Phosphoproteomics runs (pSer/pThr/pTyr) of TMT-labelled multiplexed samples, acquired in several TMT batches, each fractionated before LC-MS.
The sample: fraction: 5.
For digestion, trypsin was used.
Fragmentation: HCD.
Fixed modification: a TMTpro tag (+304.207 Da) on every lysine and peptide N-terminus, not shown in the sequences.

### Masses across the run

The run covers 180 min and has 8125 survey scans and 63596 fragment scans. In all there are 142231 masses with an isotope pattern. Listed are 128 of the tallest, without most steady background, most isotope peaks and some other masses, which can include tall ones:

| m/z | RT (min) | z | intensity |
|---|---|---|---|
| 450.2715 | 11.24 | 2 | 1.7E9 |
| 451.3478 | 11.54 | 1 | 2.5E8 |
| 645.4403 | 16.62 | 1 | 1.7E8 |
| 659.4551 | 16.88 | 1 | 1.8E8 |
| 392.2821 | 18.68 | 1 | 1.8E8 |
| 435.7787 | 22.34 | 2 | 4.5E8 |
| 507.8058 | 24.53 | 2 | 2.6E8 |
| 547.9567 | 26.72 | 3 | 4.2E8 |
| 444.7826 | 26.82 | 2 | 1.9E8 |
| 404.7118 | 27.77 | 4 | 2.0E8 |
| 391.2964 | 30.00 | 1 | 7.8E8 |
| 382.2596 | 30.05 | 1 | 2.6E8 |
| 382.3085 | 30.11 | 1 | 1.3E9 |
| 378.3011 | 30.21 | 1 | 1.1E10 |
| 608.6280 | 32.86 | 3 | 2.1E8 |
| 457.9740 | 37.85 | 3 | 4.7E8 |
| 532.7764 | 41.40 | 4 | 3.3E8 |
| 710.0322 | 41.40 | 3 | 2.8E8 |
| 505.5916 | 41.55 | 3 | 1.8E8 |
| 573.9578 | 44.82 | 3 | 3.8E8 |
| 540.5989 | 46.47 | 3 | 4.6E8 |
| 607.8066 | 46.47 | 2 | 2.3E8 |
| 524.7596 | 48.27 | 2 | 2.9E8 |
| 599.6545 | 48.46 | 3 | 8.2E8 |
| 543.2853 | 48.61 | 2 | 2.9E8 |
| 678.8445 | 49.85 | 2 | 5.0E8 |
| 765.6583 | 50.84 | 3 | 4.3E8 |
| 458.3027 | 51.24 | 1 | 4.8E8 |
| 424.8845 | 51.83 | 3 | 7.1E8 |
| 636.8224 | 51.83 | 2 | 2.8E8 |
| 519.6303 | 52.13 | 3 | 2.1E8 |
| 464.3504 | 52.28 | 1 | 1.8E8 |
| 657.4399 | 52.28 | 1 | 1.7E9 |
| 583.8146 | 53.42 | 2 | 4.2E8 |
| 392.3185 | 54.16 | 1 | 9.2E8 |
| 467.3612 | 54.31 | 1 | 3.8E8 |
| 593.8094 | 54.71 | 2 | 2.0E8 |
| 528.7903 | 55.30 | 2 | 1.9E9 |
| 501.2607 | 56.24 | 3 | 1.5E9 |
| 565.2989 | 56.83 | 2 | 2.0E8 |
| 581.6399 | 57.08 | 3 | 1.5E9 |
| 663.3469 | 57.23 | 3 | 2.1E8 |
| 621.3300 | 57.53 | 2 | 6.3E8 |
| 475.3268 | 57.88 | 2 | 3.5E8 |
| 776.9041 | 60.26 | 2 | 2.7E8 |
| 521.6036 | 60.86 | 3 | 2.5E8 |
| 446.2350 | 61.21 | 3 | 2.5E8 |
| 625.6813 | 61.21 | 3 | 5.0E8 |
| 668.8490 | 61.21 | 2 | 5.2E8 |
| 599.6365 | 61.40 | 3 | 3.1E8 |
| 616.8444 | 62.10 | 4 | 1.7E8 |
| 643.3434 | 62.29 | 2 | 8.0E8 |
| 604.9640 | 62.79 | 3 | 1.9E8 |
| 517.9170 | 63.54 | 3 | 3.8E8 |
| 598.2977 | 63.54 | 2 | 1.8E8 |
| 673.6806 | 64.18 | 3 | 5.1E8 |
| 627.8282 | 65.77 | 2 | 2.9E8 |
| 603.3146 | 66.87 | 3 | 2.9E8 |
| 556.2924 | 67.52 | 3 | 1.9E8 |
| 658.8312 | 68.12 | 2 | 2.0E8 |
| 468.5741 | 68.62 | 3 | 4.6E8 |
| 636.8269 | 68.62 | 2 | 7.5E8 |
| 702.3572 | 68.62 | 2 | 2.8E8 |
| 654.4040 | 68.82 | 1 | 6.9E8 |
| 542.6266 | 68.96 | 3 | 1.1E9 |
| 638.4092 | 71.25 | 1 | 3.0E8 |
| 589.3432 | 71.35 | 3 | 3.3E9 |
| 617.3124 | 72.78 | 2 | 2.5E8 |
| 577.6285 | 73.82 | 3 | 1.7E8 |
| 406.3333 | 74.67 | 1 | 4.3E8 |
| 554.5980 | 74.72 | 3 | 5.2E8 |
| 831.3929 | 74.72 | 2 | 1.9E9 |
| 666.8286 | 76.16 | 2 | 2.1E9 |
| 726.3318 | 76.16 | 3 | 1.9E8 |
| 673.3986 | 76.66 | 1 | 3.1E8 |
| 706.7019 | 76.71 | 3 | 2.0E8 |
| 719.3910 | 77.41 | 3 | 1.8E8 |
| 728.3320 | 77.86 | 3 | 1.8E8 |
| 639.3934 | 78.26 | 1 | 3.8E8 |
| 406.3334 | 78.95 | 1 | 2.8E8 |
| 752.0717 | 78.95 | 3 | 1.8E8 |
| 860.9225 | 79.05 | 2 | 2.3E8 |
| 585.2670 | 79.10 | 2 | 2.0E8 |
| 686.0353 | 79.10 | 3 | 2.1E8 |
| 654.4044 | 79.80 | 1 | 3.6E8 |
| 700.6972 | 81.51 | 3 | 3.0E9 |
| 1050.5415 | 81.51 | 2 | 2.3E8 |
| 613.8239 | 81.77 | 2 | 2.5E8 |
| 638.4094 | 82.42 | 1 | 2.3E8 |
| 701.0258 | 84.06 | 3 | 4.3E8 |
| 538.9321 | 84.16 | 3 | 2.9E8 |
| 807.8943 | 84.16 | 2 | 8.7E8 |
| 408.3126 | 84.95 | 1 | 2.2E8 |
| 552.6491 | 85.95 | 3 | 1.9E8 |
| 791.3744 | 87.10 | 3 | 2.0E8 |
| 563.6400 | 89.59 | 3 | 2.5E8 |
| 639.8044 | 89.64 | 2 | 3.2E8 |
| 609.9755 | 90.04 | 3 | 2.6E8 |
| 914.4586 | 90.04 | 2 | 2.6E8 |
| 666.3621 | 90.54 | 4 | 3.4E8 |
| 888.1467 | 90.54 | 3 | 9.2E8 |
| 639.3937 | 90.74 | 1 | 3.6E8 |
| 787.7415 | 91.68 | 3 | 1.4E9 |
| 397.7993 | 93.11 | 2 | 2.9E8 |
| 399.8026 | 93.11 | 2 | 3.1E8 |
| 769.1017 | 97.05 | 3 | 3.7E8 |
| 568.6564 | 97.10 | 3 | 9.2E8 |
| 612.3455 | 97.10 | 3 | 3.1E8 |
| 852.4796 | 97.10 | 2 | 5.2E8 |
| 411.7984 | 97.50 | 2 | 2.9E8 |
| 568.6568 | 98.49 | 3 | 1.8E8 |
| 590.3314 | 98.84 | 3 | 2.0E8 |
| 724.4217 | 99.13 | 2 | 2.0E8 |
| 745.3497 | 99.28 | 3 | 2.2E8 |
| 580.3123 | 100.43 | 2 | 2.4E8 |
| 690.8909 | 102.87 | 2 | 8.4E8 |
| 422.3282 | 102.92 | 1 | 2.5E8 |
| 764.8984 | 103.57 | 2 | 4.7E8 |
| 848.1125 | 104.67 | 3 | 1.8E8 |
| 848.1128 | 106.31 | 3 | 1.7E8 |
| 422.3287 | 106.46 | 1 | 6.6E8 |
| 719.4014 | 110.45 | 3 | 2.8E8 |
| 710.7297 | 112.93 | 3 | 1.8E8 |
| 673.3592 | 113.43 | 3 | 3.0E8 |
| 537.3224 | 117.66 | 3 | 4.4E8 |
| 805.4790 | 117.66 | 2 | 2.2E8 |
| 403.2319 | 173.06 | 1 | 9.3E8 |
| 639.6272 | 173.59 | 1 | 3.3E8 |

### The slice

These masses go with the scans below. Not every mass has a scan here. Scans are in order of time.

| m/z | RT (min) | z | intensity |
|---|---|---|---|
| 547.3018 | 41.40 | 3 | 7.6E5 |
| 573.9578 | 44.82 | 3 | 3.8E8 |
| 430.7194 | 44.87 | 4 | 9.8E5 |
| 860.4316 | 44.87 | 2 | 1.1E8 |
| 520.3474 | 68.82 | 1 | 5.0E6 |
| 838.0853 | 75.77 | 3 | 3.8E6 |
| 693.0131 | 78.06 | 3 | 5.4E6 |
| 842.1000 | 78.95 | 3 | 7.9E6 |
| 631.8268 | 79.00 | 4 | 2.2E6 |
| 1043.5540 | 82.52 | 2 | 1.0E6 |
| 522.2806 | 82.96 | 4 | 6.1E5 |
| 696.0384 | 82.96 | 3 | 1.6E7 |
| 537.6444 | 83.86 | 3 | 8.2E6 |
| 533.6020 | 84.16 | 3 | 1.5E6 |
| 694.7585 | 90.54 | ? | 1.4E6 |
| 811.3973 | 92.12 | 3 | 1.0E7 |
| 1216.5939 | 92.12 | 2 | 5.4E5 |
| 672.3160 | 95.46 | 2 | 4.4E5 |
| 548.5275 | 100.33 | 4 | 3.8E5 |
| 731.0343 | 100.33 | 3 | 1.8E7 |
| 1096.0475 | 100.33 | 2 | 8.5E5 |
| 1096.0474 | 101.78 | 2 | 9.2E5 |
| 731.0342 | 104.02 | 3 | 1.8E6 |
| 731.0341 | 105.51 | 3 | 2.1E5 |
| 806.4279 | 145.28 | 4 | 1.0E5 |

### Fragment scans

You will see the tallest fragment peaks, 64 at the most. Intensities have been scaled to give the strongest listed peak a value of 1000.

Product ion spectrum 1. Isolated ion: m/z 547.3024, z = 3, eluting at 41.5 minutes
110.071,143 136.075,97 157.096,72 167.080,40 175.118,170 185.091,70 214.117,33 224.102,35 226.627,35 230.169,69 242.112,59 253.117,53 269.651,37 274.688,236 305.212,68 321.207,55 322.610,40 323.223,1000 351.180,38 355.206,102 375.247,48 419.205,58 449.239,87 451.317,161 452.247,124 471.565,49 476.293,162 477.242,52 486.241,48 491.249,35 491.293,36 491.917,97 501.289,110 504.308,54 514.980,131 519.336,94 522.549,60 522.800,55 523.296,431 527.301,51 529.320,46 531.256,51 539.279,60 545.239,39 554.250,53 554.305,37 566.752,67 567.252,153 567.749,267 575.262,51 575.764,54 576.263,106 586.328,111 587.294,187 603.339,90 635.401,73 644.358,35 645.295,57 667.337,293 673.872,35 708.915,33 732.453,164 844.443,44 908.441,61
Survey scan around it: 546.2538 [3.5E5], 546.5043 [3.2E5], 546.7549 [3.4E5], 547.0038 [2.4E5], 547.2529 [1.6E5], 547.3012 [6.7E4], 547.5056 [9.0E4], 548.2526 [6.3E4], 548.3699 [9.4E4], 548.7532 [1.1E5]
Leading candidate: M(+15.99)SQPGSPSPK (99%)
Ions assigned: 274.688 (y2++) | 305.212 (intact tag) | 451.317 (y1) | 452.247 (b1) | 539.279 (b2) | 603.339 (b3-CH4SO) | 635.401 (y3) | 667.337 (b3) | 732.453 (y4) | 844.443 (b6-CH4SO) | 908.441 (b6)

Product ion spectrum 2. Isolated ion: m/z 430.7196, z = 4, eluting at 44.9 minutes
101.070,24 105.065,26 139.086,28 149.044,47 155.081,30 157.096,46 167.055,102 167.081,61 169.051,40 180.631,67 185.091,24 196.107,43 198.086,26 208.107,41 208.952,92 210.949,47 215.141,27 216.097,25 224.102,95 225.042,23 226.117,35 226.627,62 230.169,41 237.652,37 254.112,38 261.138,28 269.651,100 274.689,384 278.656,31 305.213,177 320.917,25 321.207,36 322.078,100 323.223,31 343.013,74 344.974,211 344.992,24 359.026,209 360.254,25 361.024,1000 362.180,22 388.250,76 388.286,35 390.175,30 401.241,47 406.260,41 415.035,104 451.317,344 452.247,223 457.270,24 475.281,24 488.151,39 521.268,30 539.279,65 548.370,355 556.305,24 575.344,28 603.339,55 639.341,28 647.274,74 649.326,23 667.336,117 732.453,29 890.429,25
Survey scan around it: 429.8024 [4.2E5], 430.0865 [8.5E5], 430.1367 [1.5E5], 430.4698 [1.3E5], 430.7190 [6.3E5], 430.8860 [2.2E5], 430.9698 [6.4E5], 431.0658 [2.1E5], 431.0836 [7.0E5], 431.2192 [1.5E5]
Relative to scan 1, the neutral mass is about 79.96 Da heavier. Recurring here: scan 1's b1, b2, b3, y1, y2++ and y4.
Leading candidate: M(+15.99)SQPGS(+79.97)PSPK (95%)
Ions assigned: 101.070 (Q immonium) | 274.689 (y2++) | 305.213 (intact tag) | 322.078 (PGS(+79.97) internal) | 401.241 (y5-H3PO4++) | 451.317 (y1) | 452.247 (b1) | 475.281 (b2-CH4SO) | 521.268 (b2-H2O) | 539.279 (b2) | 548.370 (y2) | 603.339 (b3-CH4SO) | 639.341 (a3) | 649.326 (b3-H2O) | 667.336 (b3) | 732.453 (y4) | 890.429 (b6-H3PO4)

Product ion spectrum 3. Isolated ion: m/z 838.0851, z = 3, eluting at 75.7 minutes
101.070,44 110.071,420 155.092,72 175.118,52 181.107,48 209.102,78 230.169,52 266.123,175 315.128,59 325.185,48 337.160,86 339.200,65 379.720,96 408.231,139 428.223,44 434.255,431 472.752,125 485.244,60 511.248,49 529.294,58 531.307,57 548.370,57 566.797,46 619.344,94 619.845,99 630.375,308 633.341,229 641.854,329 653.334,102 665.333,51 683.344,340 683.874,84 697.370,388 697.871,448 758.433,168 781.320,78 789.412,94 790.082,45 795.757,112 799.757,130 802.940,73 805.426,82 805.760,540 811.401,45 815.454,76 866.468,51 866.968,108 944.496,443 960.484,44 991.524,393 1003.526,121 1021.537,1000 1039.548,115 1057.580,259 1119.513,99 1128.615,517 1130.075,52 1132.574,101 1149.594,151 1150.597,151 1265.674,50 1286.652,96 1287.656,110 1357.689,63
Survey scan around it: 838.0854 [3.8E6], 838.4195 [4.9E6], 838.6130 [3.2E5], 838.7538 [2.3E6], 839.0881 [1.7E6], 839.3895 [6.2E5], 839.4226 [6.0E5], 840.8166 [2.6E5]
Leading candidate: EPVQGEIAHQPLQPTGPS(+79.97)SR (50%); EPVQGEIAHQPLQPTGPSS(+79.97)R (45%)
Localization is not certain.
Ions assigned, assuming the first: 101.070 (Q immonium) | 110.071 (H immonium) | 175.118 (y1) | 181.107 (AH-CO internal) | 209.102 (AH internal) | 266.123 (HQ internal) | 315.128 (QGE internal) | 325.185 (PVQ internal) | 337.160 (AHQ internal) | 339.200 (QPL internal) | 428.223 (y4-H3PO4) | 434.255 (b1) | 485.244 (y5-H3PO4) | 511.248 (PVQGE internal) | 531.307 (b2) | 630.375 (b3) | 633.341 (b9++) | 683.344 (y7-H3PO4) | 697.370 (b10++) | 697.871 (b10++ isotope) | 758.433 (b4) | 781.320 (y7) | 805.426 (prec-H3PO4+++) | 811.401 (y8-H3PO4) | 815.454 (b5) | 866.468 (b13++) | 944.496 (b6) | 1021.537 (y10-H3PO4) | 1057.580 (b7) | 1119.513 (y10) | 1128.615 (b8) | 1149.594 (y11-H3PO4) | 1150.597 (y11-H3PO4 isotope) | 1265.674 (b9) | 1286.652 (y12-H3PO4) | 1287.656 (y12-H3PO4 isotope) | 1357.689 (y13-H3PO4)

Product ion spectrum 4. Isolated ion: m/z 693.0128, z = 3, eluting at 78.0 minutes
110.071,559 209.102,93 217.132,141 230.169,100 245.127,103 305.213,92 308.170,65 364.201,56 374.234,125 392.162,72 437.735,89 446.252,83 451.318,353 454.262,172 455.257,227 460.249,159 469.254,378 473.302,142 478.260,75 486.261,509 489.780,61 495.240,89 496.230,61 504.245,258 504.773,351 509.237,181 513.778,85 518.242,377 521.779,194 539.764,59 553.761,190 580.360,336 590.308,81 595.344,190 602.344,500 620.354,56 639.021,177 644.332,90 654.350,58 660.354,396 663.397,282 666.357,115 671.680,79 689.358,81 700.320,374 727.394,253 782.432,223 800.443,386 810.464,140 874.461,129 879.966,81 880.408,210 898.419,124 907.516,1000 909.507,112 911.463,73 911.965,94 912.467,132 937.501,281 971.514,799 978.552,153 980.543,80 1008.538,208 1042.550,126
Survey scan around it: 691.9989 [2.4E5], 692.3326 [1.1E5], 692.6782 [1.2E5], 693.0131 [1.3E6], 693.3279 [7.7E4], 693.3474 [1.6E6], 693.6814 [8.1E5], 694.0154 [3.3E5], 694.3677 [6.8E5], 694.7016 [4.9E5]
Leading candidate: S(+79.97)VEPTHAPFM(+15.99)EK (99%)
Ions assigned: 110.071 (H immonium) | 209.102 (HA internal) | 217.132 (PF-CO internal) | 245.127 (PF internal) | 305.213 (intact tag) | 364.201 (y3++) | 392.162 (PFM(+15.99) internal) | 437.735 (y4++) | 451.318 (y1) | 454.262 (y5-CH4SO++) | 469.254 (b6-H3PO4++) | 473.302 (b2-H3PO4) | 486.261 (y5++) | 489.780 (y6-CH4SO++) | 504.773 (b7-H3PO4++) | 509.237 (b6-H2O++) | 518.242 (b6++) | 521.779 (y6++) | 553.761 (b7++) | 580.360 (y2) | 590.308 (y7++) | 602.344 (b3-H3PO4) | 660.354 (prec-H3PO4+++) | 663.397 (y3-CH4SO) | 671.680 (prec-CH4SO+++) | 689.358 (y9++) | 700.320 (b3) | 727.394 (y3) | 800.443 (b5-H3PO4) | 810.464 (y4-CH4SO) | 874.461 (y4) | 880.408 (b5-H2O) | 898.419 (b5) | 907.516 (y5-CH4SO) | 937.501 (b6-H3PO4) | 971.514 (y5) | 978.552 (y6-CH4SO) | 1008.538 (b7-H3PO4) | 1042.550 (y6)

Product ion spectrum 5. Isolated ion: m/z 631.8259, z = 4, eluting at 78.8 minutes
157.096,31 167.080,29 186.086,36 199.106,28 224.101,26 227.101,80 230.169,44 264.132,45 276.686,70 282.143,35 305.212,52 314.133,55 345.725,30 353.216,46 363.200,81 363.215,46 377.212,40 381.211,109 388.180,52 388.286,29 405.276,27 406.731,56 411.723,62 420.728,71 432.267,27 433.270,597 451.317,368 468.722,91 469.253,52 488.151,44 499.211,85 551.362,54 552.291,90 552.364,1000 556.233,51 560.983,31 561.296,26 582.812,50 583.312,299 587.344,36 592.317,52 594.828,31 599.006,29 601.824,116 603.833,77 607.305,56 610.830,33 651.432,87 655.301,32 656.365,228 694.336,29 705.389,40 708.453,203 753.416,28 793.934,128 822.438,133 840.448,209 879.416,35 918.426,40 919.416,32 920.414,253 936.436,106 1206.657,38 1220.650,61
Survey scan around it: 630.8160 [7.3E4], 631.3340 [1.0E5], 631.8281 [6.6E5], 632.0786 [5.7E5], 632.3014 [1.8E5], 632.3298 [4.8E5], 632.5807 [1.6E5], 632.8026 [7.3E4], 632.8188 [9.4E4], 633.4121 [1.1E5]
Leading candidate: QPGS(+79.97)PSPPSVPESGQGVTK (98%)
Ions assigned: 157.096 (GV internal) | 186.086 (GQ internal) | 199.106 (PE-CO internal) | 227.101 (PE internal) | 264.132 (PSP-H2O internal) | 276.686 (y2++) | 282.143 (PSP internal) | 305.212 (intact tag) | 314.133 (PES internal) | 345.725 (y4-H2O++) | 381.211 (PPSV internal) | 405.276 (a1) | 433.270 (b1) | 451.317 (y1) | 499.211 (PESGQ internal) | 552.364 (y2) | 556.233 (PESGQG internal) | 587.344 (b3) | 594.828 (y9-H2O++) | 603.833 (y9++) | 607.305 (PPSVPE internal) | 651.432 (y3) | 656.365 (b4-H3PO4) | 708.453 (y4) | 753.416 (b5-H3PO4) | 793.934 (y13++) | 840.448 (b6-H3PO4) | 920.414 (b6-H2O) | 1206.657 (y9) | 1220.650 (b10-H3PO4)

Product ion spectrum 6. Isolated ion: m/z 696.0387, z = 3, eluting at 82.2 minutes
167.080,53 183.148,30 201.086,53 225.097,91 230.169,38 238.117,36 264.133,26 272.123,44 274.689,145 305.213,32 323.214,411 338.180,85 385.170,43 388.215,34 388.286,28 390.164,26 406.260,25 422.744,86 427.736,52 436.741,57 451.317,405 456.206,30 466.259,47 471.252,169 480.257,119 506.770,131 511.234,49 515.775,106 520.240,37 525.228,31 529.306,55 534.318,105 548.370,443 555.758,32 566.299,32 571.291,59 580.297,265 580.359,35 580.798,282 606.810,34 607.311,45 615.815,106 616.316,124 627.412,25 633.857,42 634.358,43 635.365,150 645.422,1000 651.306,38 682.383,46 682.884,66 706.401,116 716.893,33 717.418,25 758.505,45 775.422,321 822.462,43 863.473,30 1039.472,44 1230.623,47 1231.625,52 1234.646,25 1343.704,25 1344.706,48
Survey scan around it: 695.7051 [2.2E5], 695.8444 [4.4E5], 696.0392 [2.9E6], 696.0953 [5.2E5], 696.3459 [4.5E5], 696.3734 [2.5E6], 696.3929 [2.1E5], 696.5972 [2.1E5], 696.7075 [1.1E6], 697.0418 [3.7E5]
Leading candidate: TGATAS(+79.97)PSAEALPPK (99%)
Ions assigned: 201.086 (AE internal) | 272.123 (AEA internal) | 274.689 (y2++) | 305.213 (intact tag) | 323.214 (y3++) | 385.170 (PSAE internal) | 406.260 (b1) | 451.317 (y1) | 456.206 (PSAEA internal) | 534.318 (b3) | 548.370 (y2) | 627.412 (y3-H2O) | 635.365 (b4) | 645.422 (y3) | 706.401 (b5) | 758.505 (y4) | 775.422 (b6-H3PO4) | 1039.472 (b8-H2O) | 1230.623 (b11-H3PO4) | 1231.625 (b11-H3PO4 isotope) | 1343.704 (b12-H3PO4)

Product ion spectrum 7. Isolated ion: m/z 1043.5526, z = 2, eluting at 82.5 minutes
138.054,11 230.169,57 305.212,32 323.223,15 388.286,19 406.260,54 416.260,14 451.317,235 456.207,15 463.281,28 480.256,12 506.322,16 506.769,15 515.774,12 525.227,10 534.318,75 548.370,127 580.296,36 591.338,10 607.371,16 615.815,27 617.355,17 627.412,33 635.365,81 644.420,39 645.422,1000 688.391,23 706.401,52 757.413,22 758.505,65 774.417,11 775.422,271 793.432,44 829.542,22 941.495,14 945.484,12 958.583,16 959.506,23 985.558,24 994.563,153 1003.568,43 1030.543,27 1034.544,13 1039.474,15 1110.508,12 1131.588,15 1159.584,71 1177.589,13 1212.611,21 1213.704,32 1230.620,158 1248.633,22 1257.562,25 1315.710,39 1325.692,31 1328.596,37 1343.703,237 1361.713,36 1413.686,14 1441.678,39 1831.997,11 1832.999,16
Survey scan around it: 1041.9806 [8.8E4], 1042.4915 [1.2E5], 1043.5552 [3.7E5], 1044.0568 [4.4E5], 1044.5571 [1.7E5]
The same neutral mass as scan 6, in a different charge state and at about the same time. Shared peaks include scan 6's b1, b3, b4, b5, y1, y2, y3 and y4.
Leading candidate: TGATAS(+79.97)PSAEALPPK (95%)
Ions assigned: 305.212 (intact tag) | 406.260 (b1) | 451.317 (y1) | 456.207 (PSAEA internal) | 463.281 (b2) | 506.322 (a3) | 534.318 (b3) | 548.370 (y2) | 607.371 (a4) | 617.355 (b4-H2O) | 627.412 (y3-H2O) | 635.365 (b4) | 645.422 (y3) | 688.391 (b5-H2O) | 706.401 (b5) | 758.505 (y4) | 775.422 (b6-H3PO4) | 829.542 (y5) | 958.583 (y6) | 959.506 (b8-H3PO4) | 994.563 (prec-H3PO4++) | 1030.543 (b9-H3PO4) | 1034.544 (prec-H2O++) | 1039.474 (b8-H2O) | 1110.508 (b9-H2O) | 1159.584 (b10-H3PO4) | 1213.704 (y9) | 1230.620 (b11-H3PO4) | 1257.562 (b10) | 1328.596 (b11) | 1343.703 (b12-H3PO4) | 1413.686 (a12) | 1441.678 (b12)

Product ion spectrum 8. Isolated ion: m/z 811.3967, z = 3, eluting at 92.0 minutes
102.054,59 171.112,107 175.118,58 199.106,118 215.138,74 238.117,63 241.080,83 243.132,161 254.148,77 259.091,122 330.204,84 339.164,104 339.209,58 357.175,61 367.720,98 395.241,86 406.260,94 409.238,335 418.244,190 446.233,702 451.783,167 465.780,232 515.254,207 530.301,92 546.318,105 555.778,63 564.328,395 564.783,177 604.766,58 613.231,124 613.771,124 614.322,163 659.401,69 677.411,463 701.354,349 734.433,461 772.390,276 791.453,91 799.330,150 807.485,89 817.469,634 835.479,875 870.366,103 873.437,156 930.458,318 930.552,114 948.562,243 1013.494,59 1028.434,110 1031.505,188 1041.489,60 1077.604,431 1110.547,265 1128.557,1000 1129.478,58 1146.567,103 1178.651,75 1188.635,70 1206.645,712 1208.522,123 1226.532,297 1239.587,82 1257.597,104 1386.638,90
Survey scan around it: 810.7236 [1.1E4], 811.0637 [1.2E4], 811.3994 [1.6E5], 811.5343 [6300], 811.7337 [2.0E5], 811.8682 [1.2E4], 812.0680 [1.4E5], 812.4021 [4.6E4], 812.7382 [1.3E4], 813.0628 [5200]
Leading candidate: TGTLGTLEEPTGTASVS(+79.97)PSSR (98%)
Ions assigned: 102.054 (E immonium) | 171.112 (LG internal) | 175.118 (y1) | 199.106 (PT internal) | 215.138 (TL internal) | 241.080 (EE-H2O internal) | 243.132 (LE internal) | 259.091 (EE internal) | 357.175 (PTGT internal) | 406.260 (b1) | 446.233 (y4) | 515.254 (y5-H3PO4) | 546.318 (b3-H2O) | 564.328 (b3) | 564.783 (y12-H3PO4++) | 604.766 (y12-H2O++) | 613.231 (y5) | 613.771 (y12++) | 614.322 (y6-H3PO4) | 659.401 (b4-H2O) | 677.411 (b4) | 701.354 (y7-H3PO4) | 734.433 (b5) | 772.390 (y8-H3PO4) | 799.330 (y7) | 807.485 (a6) | 817.469 (b6-H2O) | 835.479 (b6) | 870.366 (y8) | 873.437 (y9-H3PO4) | 930.458 (y10-H3PO4) | 930.552 (b7-H2O) | 948.562 (b7) | 1028.434 (y10) | 1031.505 (y11-H3PO4) | 1077.604 (b8) | 1128.557 (y12-H3PO4) | 1129.478 (y11) | 1178.651 (a9) | 1188.635 (b9-H2O) | 1206.645 (b9) | 1208.522 (y12-H2O) | 1226.532 (y12) | 1257.597 (y13-H3PO4) | 1386.638 (y14-H3PO4)

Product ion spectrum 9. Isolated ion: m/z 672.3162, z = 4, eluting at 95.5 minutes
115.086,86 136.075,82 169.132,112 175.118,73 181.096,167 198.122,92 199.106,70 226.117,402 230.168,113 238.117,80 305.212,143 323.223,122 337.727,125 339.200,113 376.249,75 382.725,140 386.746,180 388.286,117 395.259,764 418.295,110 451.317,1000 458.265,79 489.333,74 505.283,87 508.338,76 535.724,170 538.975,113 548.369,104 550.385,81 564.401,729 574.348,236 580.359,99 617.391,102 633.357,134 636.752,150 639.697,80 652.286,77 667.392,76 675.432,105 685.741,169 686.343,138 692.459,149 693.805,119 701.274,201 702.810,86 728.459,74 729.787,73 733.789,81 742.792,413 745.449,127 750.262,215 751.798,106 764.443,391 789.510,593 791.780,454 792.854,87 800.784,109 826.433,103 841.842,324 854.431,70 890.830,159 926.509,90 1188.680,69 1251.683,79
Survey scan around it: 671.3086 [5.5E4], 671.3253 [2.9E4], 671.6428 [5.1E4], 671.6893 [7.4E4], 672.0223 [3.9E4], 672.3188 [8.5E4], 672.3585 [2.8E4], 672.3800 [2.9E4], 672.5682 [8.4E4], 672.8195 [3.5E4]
Leading candidate: RDS(+79.97)ES(+79.97)ESDETPTVPQLK (70%); RDSES(+79.97)ES(+79.97)DETPTVPQLK (15%)
Localization is not certain.
Ions assigned, assuming the first: 181.096 (TP-H2O internal) | 198.122 (PQ-CO internal) | 199.106 (TP internal) | 226.117 (PQ internal) | 305.212 (intact tag) | 339.200 (PQL internal) | 386.746 (y4-NH3++) | 395.259 (y4++) | 451.317 (y1) | 535.724 (b6-H3PO4++) | 564.401 (y2) | 636.752 (b8-H3PO4++) | 675.432 (y3-NH3) | 685.741 (b8++) | 692.459 (y3) | 701.274 (b9-H3PO4++) | 750.262 (b9++) | 751.798 (b10-H3PO4++) | 789.510 (y4) | 791.780 (b10-H2O++) | 800.784 (b10++) | 890.830 (b12-H2O++)

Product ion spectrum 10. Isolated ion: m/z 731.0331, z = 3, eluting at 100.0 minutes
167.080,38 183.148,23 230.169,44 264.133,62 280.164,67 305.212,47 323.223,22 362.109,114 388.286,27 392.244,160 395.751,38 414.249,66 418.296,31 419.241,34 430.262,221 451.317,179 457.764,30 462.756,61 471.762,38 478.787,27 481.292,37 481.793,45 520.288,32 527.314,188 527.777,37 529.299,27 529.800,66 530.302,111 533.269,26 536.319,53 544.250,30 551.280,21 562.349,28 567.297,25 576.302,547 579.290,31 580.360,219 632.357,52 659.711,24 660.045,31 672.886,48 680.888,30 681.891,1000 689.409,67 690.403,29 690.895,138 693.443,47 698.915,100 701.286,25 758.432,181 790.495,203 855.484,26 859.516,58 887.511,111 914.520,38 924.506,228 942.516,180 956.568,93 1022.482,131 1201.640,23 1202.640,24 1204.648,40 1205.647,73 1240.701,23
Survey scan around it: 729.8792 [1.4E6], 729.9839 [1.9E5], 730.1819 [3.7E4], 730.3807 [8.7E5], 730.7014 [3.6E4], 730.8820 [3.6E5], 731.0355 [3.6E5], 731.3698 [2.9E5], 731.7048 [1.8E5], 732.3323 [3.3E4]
Leading candidate: SPSLS(+79.97)PSPPS(+79.97)PIEK (70%); SPSLS(+79.97)PSPPS(+79.97)PLEK (25%)
The I/L forms fit the peaks equally well.
Ions assigned, assuming the first: 305.212 (intact tag) | 362.109 (PPS(+79.97) internal) | 392.244 (b1) | 395.751 (y4++) | 430.262 (y5-H3PO4++) | 451.317 (y1) | 478.787 (y6-H3PO4++) | 527.314 (y7-H3PO4++) | 527.777 (y6++) | 562.349 (y2-H2O) | 567.297 (y7-H2O++) | 576.302 (y7++) | 580.360 (y2) | 689.409 (b4) | 693.443 (y3) | 701.286 (PPS(+79.97)PIE internal) | 758.432 (b5-H3PO4) | 790.495 (y4) | 855.484 (b6-H3PO4) | 859.516 (y5-H3PO4) | 942.516 (b7-H3PO4) | 956.568 (y6-H3PO4) | 1022.482 (b7-H2O)

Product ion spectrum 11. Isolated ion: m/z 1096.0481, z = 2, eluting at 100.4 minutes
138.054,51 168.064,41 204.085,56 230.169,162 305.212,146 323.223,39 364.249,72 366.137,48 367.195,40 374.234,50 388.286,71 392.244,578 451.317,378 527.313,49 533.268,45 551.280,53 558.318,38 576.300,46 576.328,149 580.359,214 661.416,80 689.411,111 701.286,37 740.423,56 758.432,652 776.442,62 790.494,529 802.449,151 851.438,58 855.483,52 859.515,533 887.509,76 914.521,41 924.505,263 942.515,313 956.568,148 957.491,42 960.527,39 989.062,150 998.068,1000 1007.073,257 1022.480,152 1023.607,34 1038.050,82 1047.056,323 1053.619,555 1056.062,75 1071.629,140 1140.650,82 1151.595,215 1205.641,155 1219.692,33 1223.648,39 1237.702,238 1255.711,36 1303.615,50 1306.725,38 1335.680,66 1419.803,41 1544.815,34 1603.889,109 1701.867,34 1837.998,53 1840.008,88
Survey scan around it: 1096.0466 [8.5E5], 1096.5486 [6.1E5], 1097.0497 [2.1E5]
Leading candidate: SPSLS(+79.97)PSPPS(+79.97)PIEK (70%); SPSLS(+79.97)PSPPS(+79.97)PLEK (25%)
The I/L forms fit the peaks equally well.
Ions assigned, assuming the first: 305.212 (intact tag) | 364.249 (a1) | 392.244 (b1) | 451.317 (y1) | 527.313 (y7-H3PO4++) | 558.318 (b3-H2O) | 576.300 (y7++) | 576.328 (b3) | 580.359 (y2) | 661.416 (a4) | 689.411 (b4) | 701.286 (PPS(+79.97)PIE internal) | 758.432 (b5-H3PO4) | 790.494 (y4) | 851.438 (y13-H3PO4++) | 855.483 (b6-H3PO4) | 859.515 (y5-H3PO4) | 942.515 (b7-H3PO4) | 956.568 (y6-H3PO4) | 957.491 (y5) | 1022.480 (b7-H2O) | 1047.056 (prec-H3PO4++) | 1053.619 (y7-H3PO4) | 1140.650 (y8-H3PO4) | 1151.595 (y7) | 1237.702 (y9-H3PO4) | 1303.615 (b10-H3PO4) | 1335.680 (y9) | 1701.867 (y13-H3PO4)

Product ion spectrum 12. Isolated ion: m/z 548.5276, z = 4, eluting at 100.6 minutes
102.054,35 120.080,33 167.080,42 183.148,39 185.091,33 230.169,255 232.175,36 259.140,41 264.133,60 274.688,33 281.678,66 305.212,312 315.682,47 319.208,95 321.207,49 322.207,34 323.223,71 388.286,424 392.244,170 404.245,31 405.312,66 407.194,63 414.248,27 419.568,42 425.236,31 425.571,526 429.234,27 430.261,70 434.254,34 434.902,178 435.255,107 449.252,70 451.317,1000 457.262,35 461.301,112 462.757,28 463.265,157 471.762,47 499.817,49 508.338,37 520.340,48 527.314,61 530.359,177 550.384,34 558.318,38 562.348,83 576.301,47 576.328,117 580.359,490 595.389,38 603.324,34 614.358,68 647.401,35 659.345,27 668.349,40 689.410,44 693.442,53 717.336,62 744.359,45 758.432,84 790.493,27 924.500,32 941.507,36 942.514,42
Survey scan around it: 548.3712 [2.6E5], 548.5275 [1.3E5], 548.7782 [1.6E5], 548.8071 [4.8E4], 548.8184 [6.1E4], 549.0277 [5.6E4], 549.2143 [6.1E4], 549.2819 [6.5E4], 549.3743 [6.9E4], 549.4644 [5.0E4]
Leading candidate: SPSLS(+79.97)PSPPS(+79.97)PIEK (60%); SPSLS(+79.97)PSPPS(+79.97)PLEK (20%); SPSLSPS(+79.97)PPS(+79.97)PIEK (15%)
Ions assigned, assuming the first: 102.054 (E immonium) | 167.080 (PS-H2O internal) | 185.091 (PS internal) | 281.678 (y2-H2O++) | 305.212 (intact tag) | 392.244 (b1) | 430.261 (y5-H3PO4++) | 451.317 (y1) | 461.301 (a2) | 527.314 (y7-H3PO4++) | 558.318 (b3-H2O) | 562.348 (y2-H2O) | 576.301 (y7++) | 576.328 (b3) | 580.359 (y2) | 659.345 (y9-H2O++) | 668.349 (y9++) | 689.410 (b4) | 693.442 (y3) | 758.432 (b5-H3PO4) | 790.493 (y4) | 942.514 (b7-H3PO4)

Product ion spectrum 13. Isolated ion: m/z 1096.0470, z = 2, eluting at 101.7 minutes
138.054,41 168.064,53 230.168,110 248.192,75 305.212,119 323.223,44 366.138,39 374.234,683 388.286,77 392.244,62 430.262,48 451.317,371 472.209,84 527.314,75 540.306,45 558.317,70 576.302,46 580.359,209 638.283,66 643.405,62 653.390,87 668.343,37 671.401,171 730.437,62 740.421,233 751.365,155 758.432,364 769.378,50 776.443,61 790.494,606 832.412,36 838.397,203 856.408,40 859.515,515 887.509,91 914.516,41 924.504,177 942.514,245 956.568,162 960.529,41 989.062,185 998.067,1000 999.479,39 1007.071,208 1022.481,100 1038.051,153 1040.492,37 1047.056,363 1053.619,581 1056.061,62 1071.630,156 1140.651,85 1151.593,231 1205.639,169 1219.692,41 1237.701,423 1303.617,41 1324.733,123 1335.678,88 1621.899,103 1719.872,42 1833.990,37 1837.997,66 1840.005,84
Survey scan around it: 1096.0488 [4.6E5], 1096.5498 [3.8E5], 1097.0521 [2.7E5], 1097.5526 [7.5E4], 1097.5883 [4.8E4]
Leading candidate: S(+79.97)PSLSPSPPS(+79.97)PIEK (70%); S(+79.97)PSLSPSPPS(+79.97)PLEK (25%)
The I/L forms fit the peaks equally well.
Ions assigned, assuming the first: 305.212 (intact tag) | 451.317 (y1) | 472.209 (b1) | 527.314 (y7-H3PO4++) | 558.317 (b3-H3PO4) | 576.302 (y7++) | 580.359 (y2) | 638.283 (b3-H2O) | 668.343 (y9++) | 671.401 (b4-H3PO4) | 751.365 (b4-H2O) | 758.432 (b5-H3PO4) | 769.378 (b4) | 790.494 (y4) | 838.397 (b5-H2O) | 856.408 (b5) | 859.515 (y5-H3PO4) | 942.514 (b7-H3PO4) | 956.568 (y6-H3PO4) | 1022.481 (b7-H2O) | 1040.492 (b7) | 1047.056 (prec-H3PO4++) | 1053.619 (y7-H3PO4) | 1140.651 (y8-H3PO4) | 1151.593 (y7) | 1237.701 (y9-H3PO4) | 1303.617 (b10-H3PO4) | 1324.733 (y10-H3PO4) | 1335.678 (y9) | 1621.899 (y13-H3PO4) | 1719.872 (y13)

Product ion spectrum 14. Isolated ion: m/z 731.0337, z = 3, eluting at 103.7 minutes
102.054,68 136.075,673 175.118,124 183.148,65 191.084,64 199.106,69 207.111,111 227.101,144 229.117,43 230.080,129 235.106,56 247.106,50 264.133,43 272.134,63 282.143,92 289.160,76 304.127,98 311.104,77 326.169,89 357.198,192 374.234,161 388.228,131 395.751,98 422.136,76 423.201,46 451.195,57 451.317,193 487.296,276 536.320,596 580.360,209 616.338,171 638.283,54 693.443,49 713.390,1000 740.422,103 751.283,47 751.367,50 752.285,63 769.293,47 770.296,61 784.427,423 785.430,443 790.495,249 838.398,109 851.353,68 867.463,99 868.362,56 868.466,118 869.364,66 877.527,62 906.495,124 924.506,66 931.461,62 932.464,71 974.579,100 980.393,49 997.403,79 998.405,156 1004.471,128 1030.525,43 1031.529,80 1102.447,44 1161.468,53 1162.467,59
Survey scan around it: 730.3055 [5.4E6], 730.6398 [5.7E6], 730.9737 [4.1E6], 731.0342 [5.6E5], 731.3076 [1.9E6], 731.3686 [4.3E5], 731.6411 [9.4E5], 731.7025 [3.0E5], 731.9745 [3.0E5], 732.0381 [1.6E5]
Leading candidate: S(+79.97)PSLS(+79.97)PSPPSPIEK (45%); S(+79.97)PS(+79.97)LSPSPPSPIEK (35%); S(+79.97)PSLS(+79.97)PSPPSPLEK (15%)
Ions assigned, assuming the first: 102.054 (E immonium) | 264.133 (PSP-H2O internal) | 282.143 (PSP internal) | 395.751 (y4++) | 451.317 (y1) | 536.320 (y7++) | 580.360 (y2) | 638.283 (b3-H2O) | 693.443 (y3) | 751.367 (b4-H2O) | 790.495 (y4) | 838.398 (b5-H3PO4) | 877.527 (y5) | 974.579 (y6) | 1102.447 (b7-H2O)

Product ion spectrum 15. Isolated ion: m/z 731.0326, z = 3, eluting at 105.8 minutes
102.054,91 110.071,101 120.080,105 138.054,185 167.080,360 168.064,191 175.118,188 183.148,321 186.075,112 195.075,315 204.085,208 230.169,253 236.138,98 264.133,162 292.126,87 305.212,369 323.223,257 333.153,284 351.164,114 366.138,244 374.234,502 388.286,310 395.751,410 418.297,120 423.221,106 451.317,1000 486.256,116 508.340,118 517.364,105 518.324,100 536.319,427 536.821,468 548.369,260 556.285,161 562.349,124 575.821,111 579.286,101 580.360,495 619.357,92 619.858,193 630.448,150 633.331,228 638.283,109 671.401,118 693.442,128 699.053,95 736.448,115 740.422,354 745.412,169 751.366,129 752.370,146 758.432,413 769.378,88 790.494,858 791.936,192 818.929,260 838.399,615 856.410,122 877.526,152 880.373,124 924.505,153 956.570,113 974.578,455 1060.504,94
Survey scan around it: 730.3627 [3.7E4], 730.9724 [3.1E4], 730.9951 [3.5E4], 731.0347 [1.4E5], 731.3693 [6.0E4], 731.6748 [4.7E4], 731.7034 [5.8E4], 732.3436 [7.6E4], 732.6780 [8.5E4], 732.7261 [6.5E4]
Leading candidate: S(+79.97)PSLSPS(+79.97)PPSPIEK (99%)
Ions assigned: 102.054 (E immonium) | 305.212 (intact tag) | 395.751 (y4++) | 451.317 (y1) | 536.319 (y7++) | 536.821 (y7++ isotope) | 562.349 (y2-H2O) | 580.360 (y2) | 619.357 (y9-H3PO4++) | 638.283 (b3-H2O) | 671.401 (b4-H3PO4) | 693.442 (y3) | 751.366 (b4-H2O) | 758.432 (b5-H3PO4) | 769.378 (b4) | 790.494 (y4) | 838.399 (b5-H2O) | 856.410 (b5) | 877.526 (y5) | 956.570 (y6-H2O) | 974.578 (y6)

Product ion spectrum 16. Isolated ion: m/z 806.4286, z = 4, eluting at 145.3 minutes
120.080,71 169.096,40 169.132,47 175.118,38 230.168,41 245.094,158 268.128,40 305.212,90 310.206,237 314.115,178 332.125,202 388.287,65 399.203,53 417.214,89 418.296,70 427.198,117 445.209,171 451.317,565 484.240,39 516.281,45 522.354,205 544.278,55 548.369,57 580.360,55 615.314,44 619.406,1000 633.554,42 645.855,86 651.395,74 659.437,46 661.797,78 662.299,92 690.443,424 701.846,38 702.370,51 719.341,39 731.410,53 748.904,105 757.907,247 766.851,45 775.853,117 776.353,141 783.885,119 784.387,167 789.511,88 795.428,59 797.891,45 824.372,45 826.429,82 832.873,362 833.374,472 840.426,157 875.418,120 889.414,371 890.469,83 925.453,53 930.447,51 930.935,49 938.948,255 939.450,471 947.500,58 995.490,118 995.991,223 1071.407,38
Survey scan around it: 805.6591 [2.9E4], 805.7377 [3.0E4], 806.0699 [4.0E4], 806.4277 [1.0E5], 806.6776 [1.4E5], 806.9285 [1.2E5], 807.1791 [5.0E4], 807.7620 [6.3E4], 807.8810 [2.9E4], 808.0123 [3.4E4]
Leading candidate: LRSESS(+79.97)YDIDNIVIPM(+15.99)SLVAPAK (40%); LRSES(+79.97)SYDIDNIVIPM(+15.99)SLVAPAK (30%); LRS(+79.97)ESSYDIDNIVIPM(+15.99)SLVAPAK (15%); LRSESSY(+79.97)DIDNIVIPM(+15.99)SLVAPAK (10%)
Localization is not certain.
Ions assigned, assuming the first: 169.096 (AP internal) | 245.094 (PM(+15.99) internal) | 305.212 (intact tag) | 310.206 (y3++) | 314.115 (PM(+15.99)S-H2O internal) | 332.125 (PM(+15.99)S internal) | 418.296 (b1) | 445.209 (IPM(+15.99)S internal) | 451.317 (y1) | 522.354 (y2) | 544.278 (PM(+15.99)SLV internal) | 615.314 (PM(+15.99)SLVA internal) | 619.406 (y3) | 661.797 (b8++) | 662.299 (b8++ isotope) | 690.443 (y4) | 766.851 (b10-H2O++) | 775.853 (b10++) | 776.353 (b10++ isotope) | 783.885 (b11-H3PO4++) | 784.387 (b11-H3PO4++ isotope) | 789.511 (y5) | 832.873 (b11++) | 833.374 (b11++ isotope) | 840.426 (b12-H3PO4++) | 889.414 (b12++) | 938.948 (b13++) | 939.450 (b13++ isotope) | 995.490 (b14++) | 995.991 (b14++ isotope)

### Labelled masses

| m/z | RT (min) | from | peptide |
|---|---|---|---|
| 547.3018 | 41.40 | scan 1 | M(+15.99)SQPGSPSPK |
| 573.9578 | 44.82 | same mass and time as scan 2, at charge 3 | M(+15.99)SQPGS(+79.97)PSPK |
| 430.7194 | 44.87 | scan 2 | M(+15.99)SQPGS(+79.97)PSPK |
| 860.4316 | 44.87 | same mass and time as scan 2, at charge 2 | M(+15.99)SQPGS(+79.97)PSPK |
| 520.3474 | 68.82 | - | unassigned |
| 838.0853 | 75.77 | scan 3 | EPVQGEIAHQPLQPTGPS(+79.97)SR (site uncertain) |
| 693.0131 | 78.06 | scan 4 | S(+79.97)VEPTHAPFM(+15.99)EK |
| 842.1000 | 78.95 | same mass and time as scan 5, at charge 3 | QPGS(+79.97)PSPPSVPESGQGVTK |
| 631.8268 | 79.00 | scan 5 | QPGS(+79.97)PSPPSVPESGQGVTK |
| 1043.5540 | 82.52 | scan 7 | TGATAS(+79.97)PSAEALPPK |
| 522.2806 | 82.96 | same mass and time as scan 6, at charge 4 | TGATAS(+79.97)PSAEALPPK |
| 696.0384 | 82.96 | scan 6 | TGATAS(+79.97)PSAEALPPK |
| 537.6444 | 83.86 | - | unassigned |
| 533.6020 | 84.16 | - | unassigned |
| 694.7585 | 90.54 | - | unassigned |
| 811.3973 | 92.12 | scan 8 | TGTLGTLEEPTGTASVS(+79.97)PSSR |
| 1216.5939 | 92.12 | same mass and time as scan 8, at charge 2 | TGTLGTLEEPTGTASVS(+79.97)PSSR |
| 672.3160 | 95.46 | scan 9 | RDS(+79.97)ES(+79.97)ESDETPTVPQLK (uncertain) |
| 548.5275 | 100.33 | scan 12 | SPSLS(+79.97)PSPPS(+79.97)PIEK (site uncertain) |
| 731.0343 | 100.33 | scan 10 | SPSLS(+79.97)PSPPS(+79.97)PIEK (I or L uncertain) |
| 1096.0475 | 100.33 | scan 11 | SPSLS(+79.97)PSPPS(+79.97)PIEK (I or L uncertain) |
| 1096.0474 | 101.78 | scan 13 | S(+79.97)PSLSPSPPS(+79.97)PIEK (I or L uncertain) |
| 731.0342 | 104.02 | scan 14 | S(+79.97)PSLS(+79.97)PSPPSPIEK (site uncertain) |
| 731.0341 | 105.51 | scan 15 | S(+79.97)PSLSPS(+79.97)PPSPIEK |
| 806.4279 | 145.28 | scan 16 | LRSESS(+79.97)YDIDNIVIPM(+15.99)SLVAPAK (site uncertain) |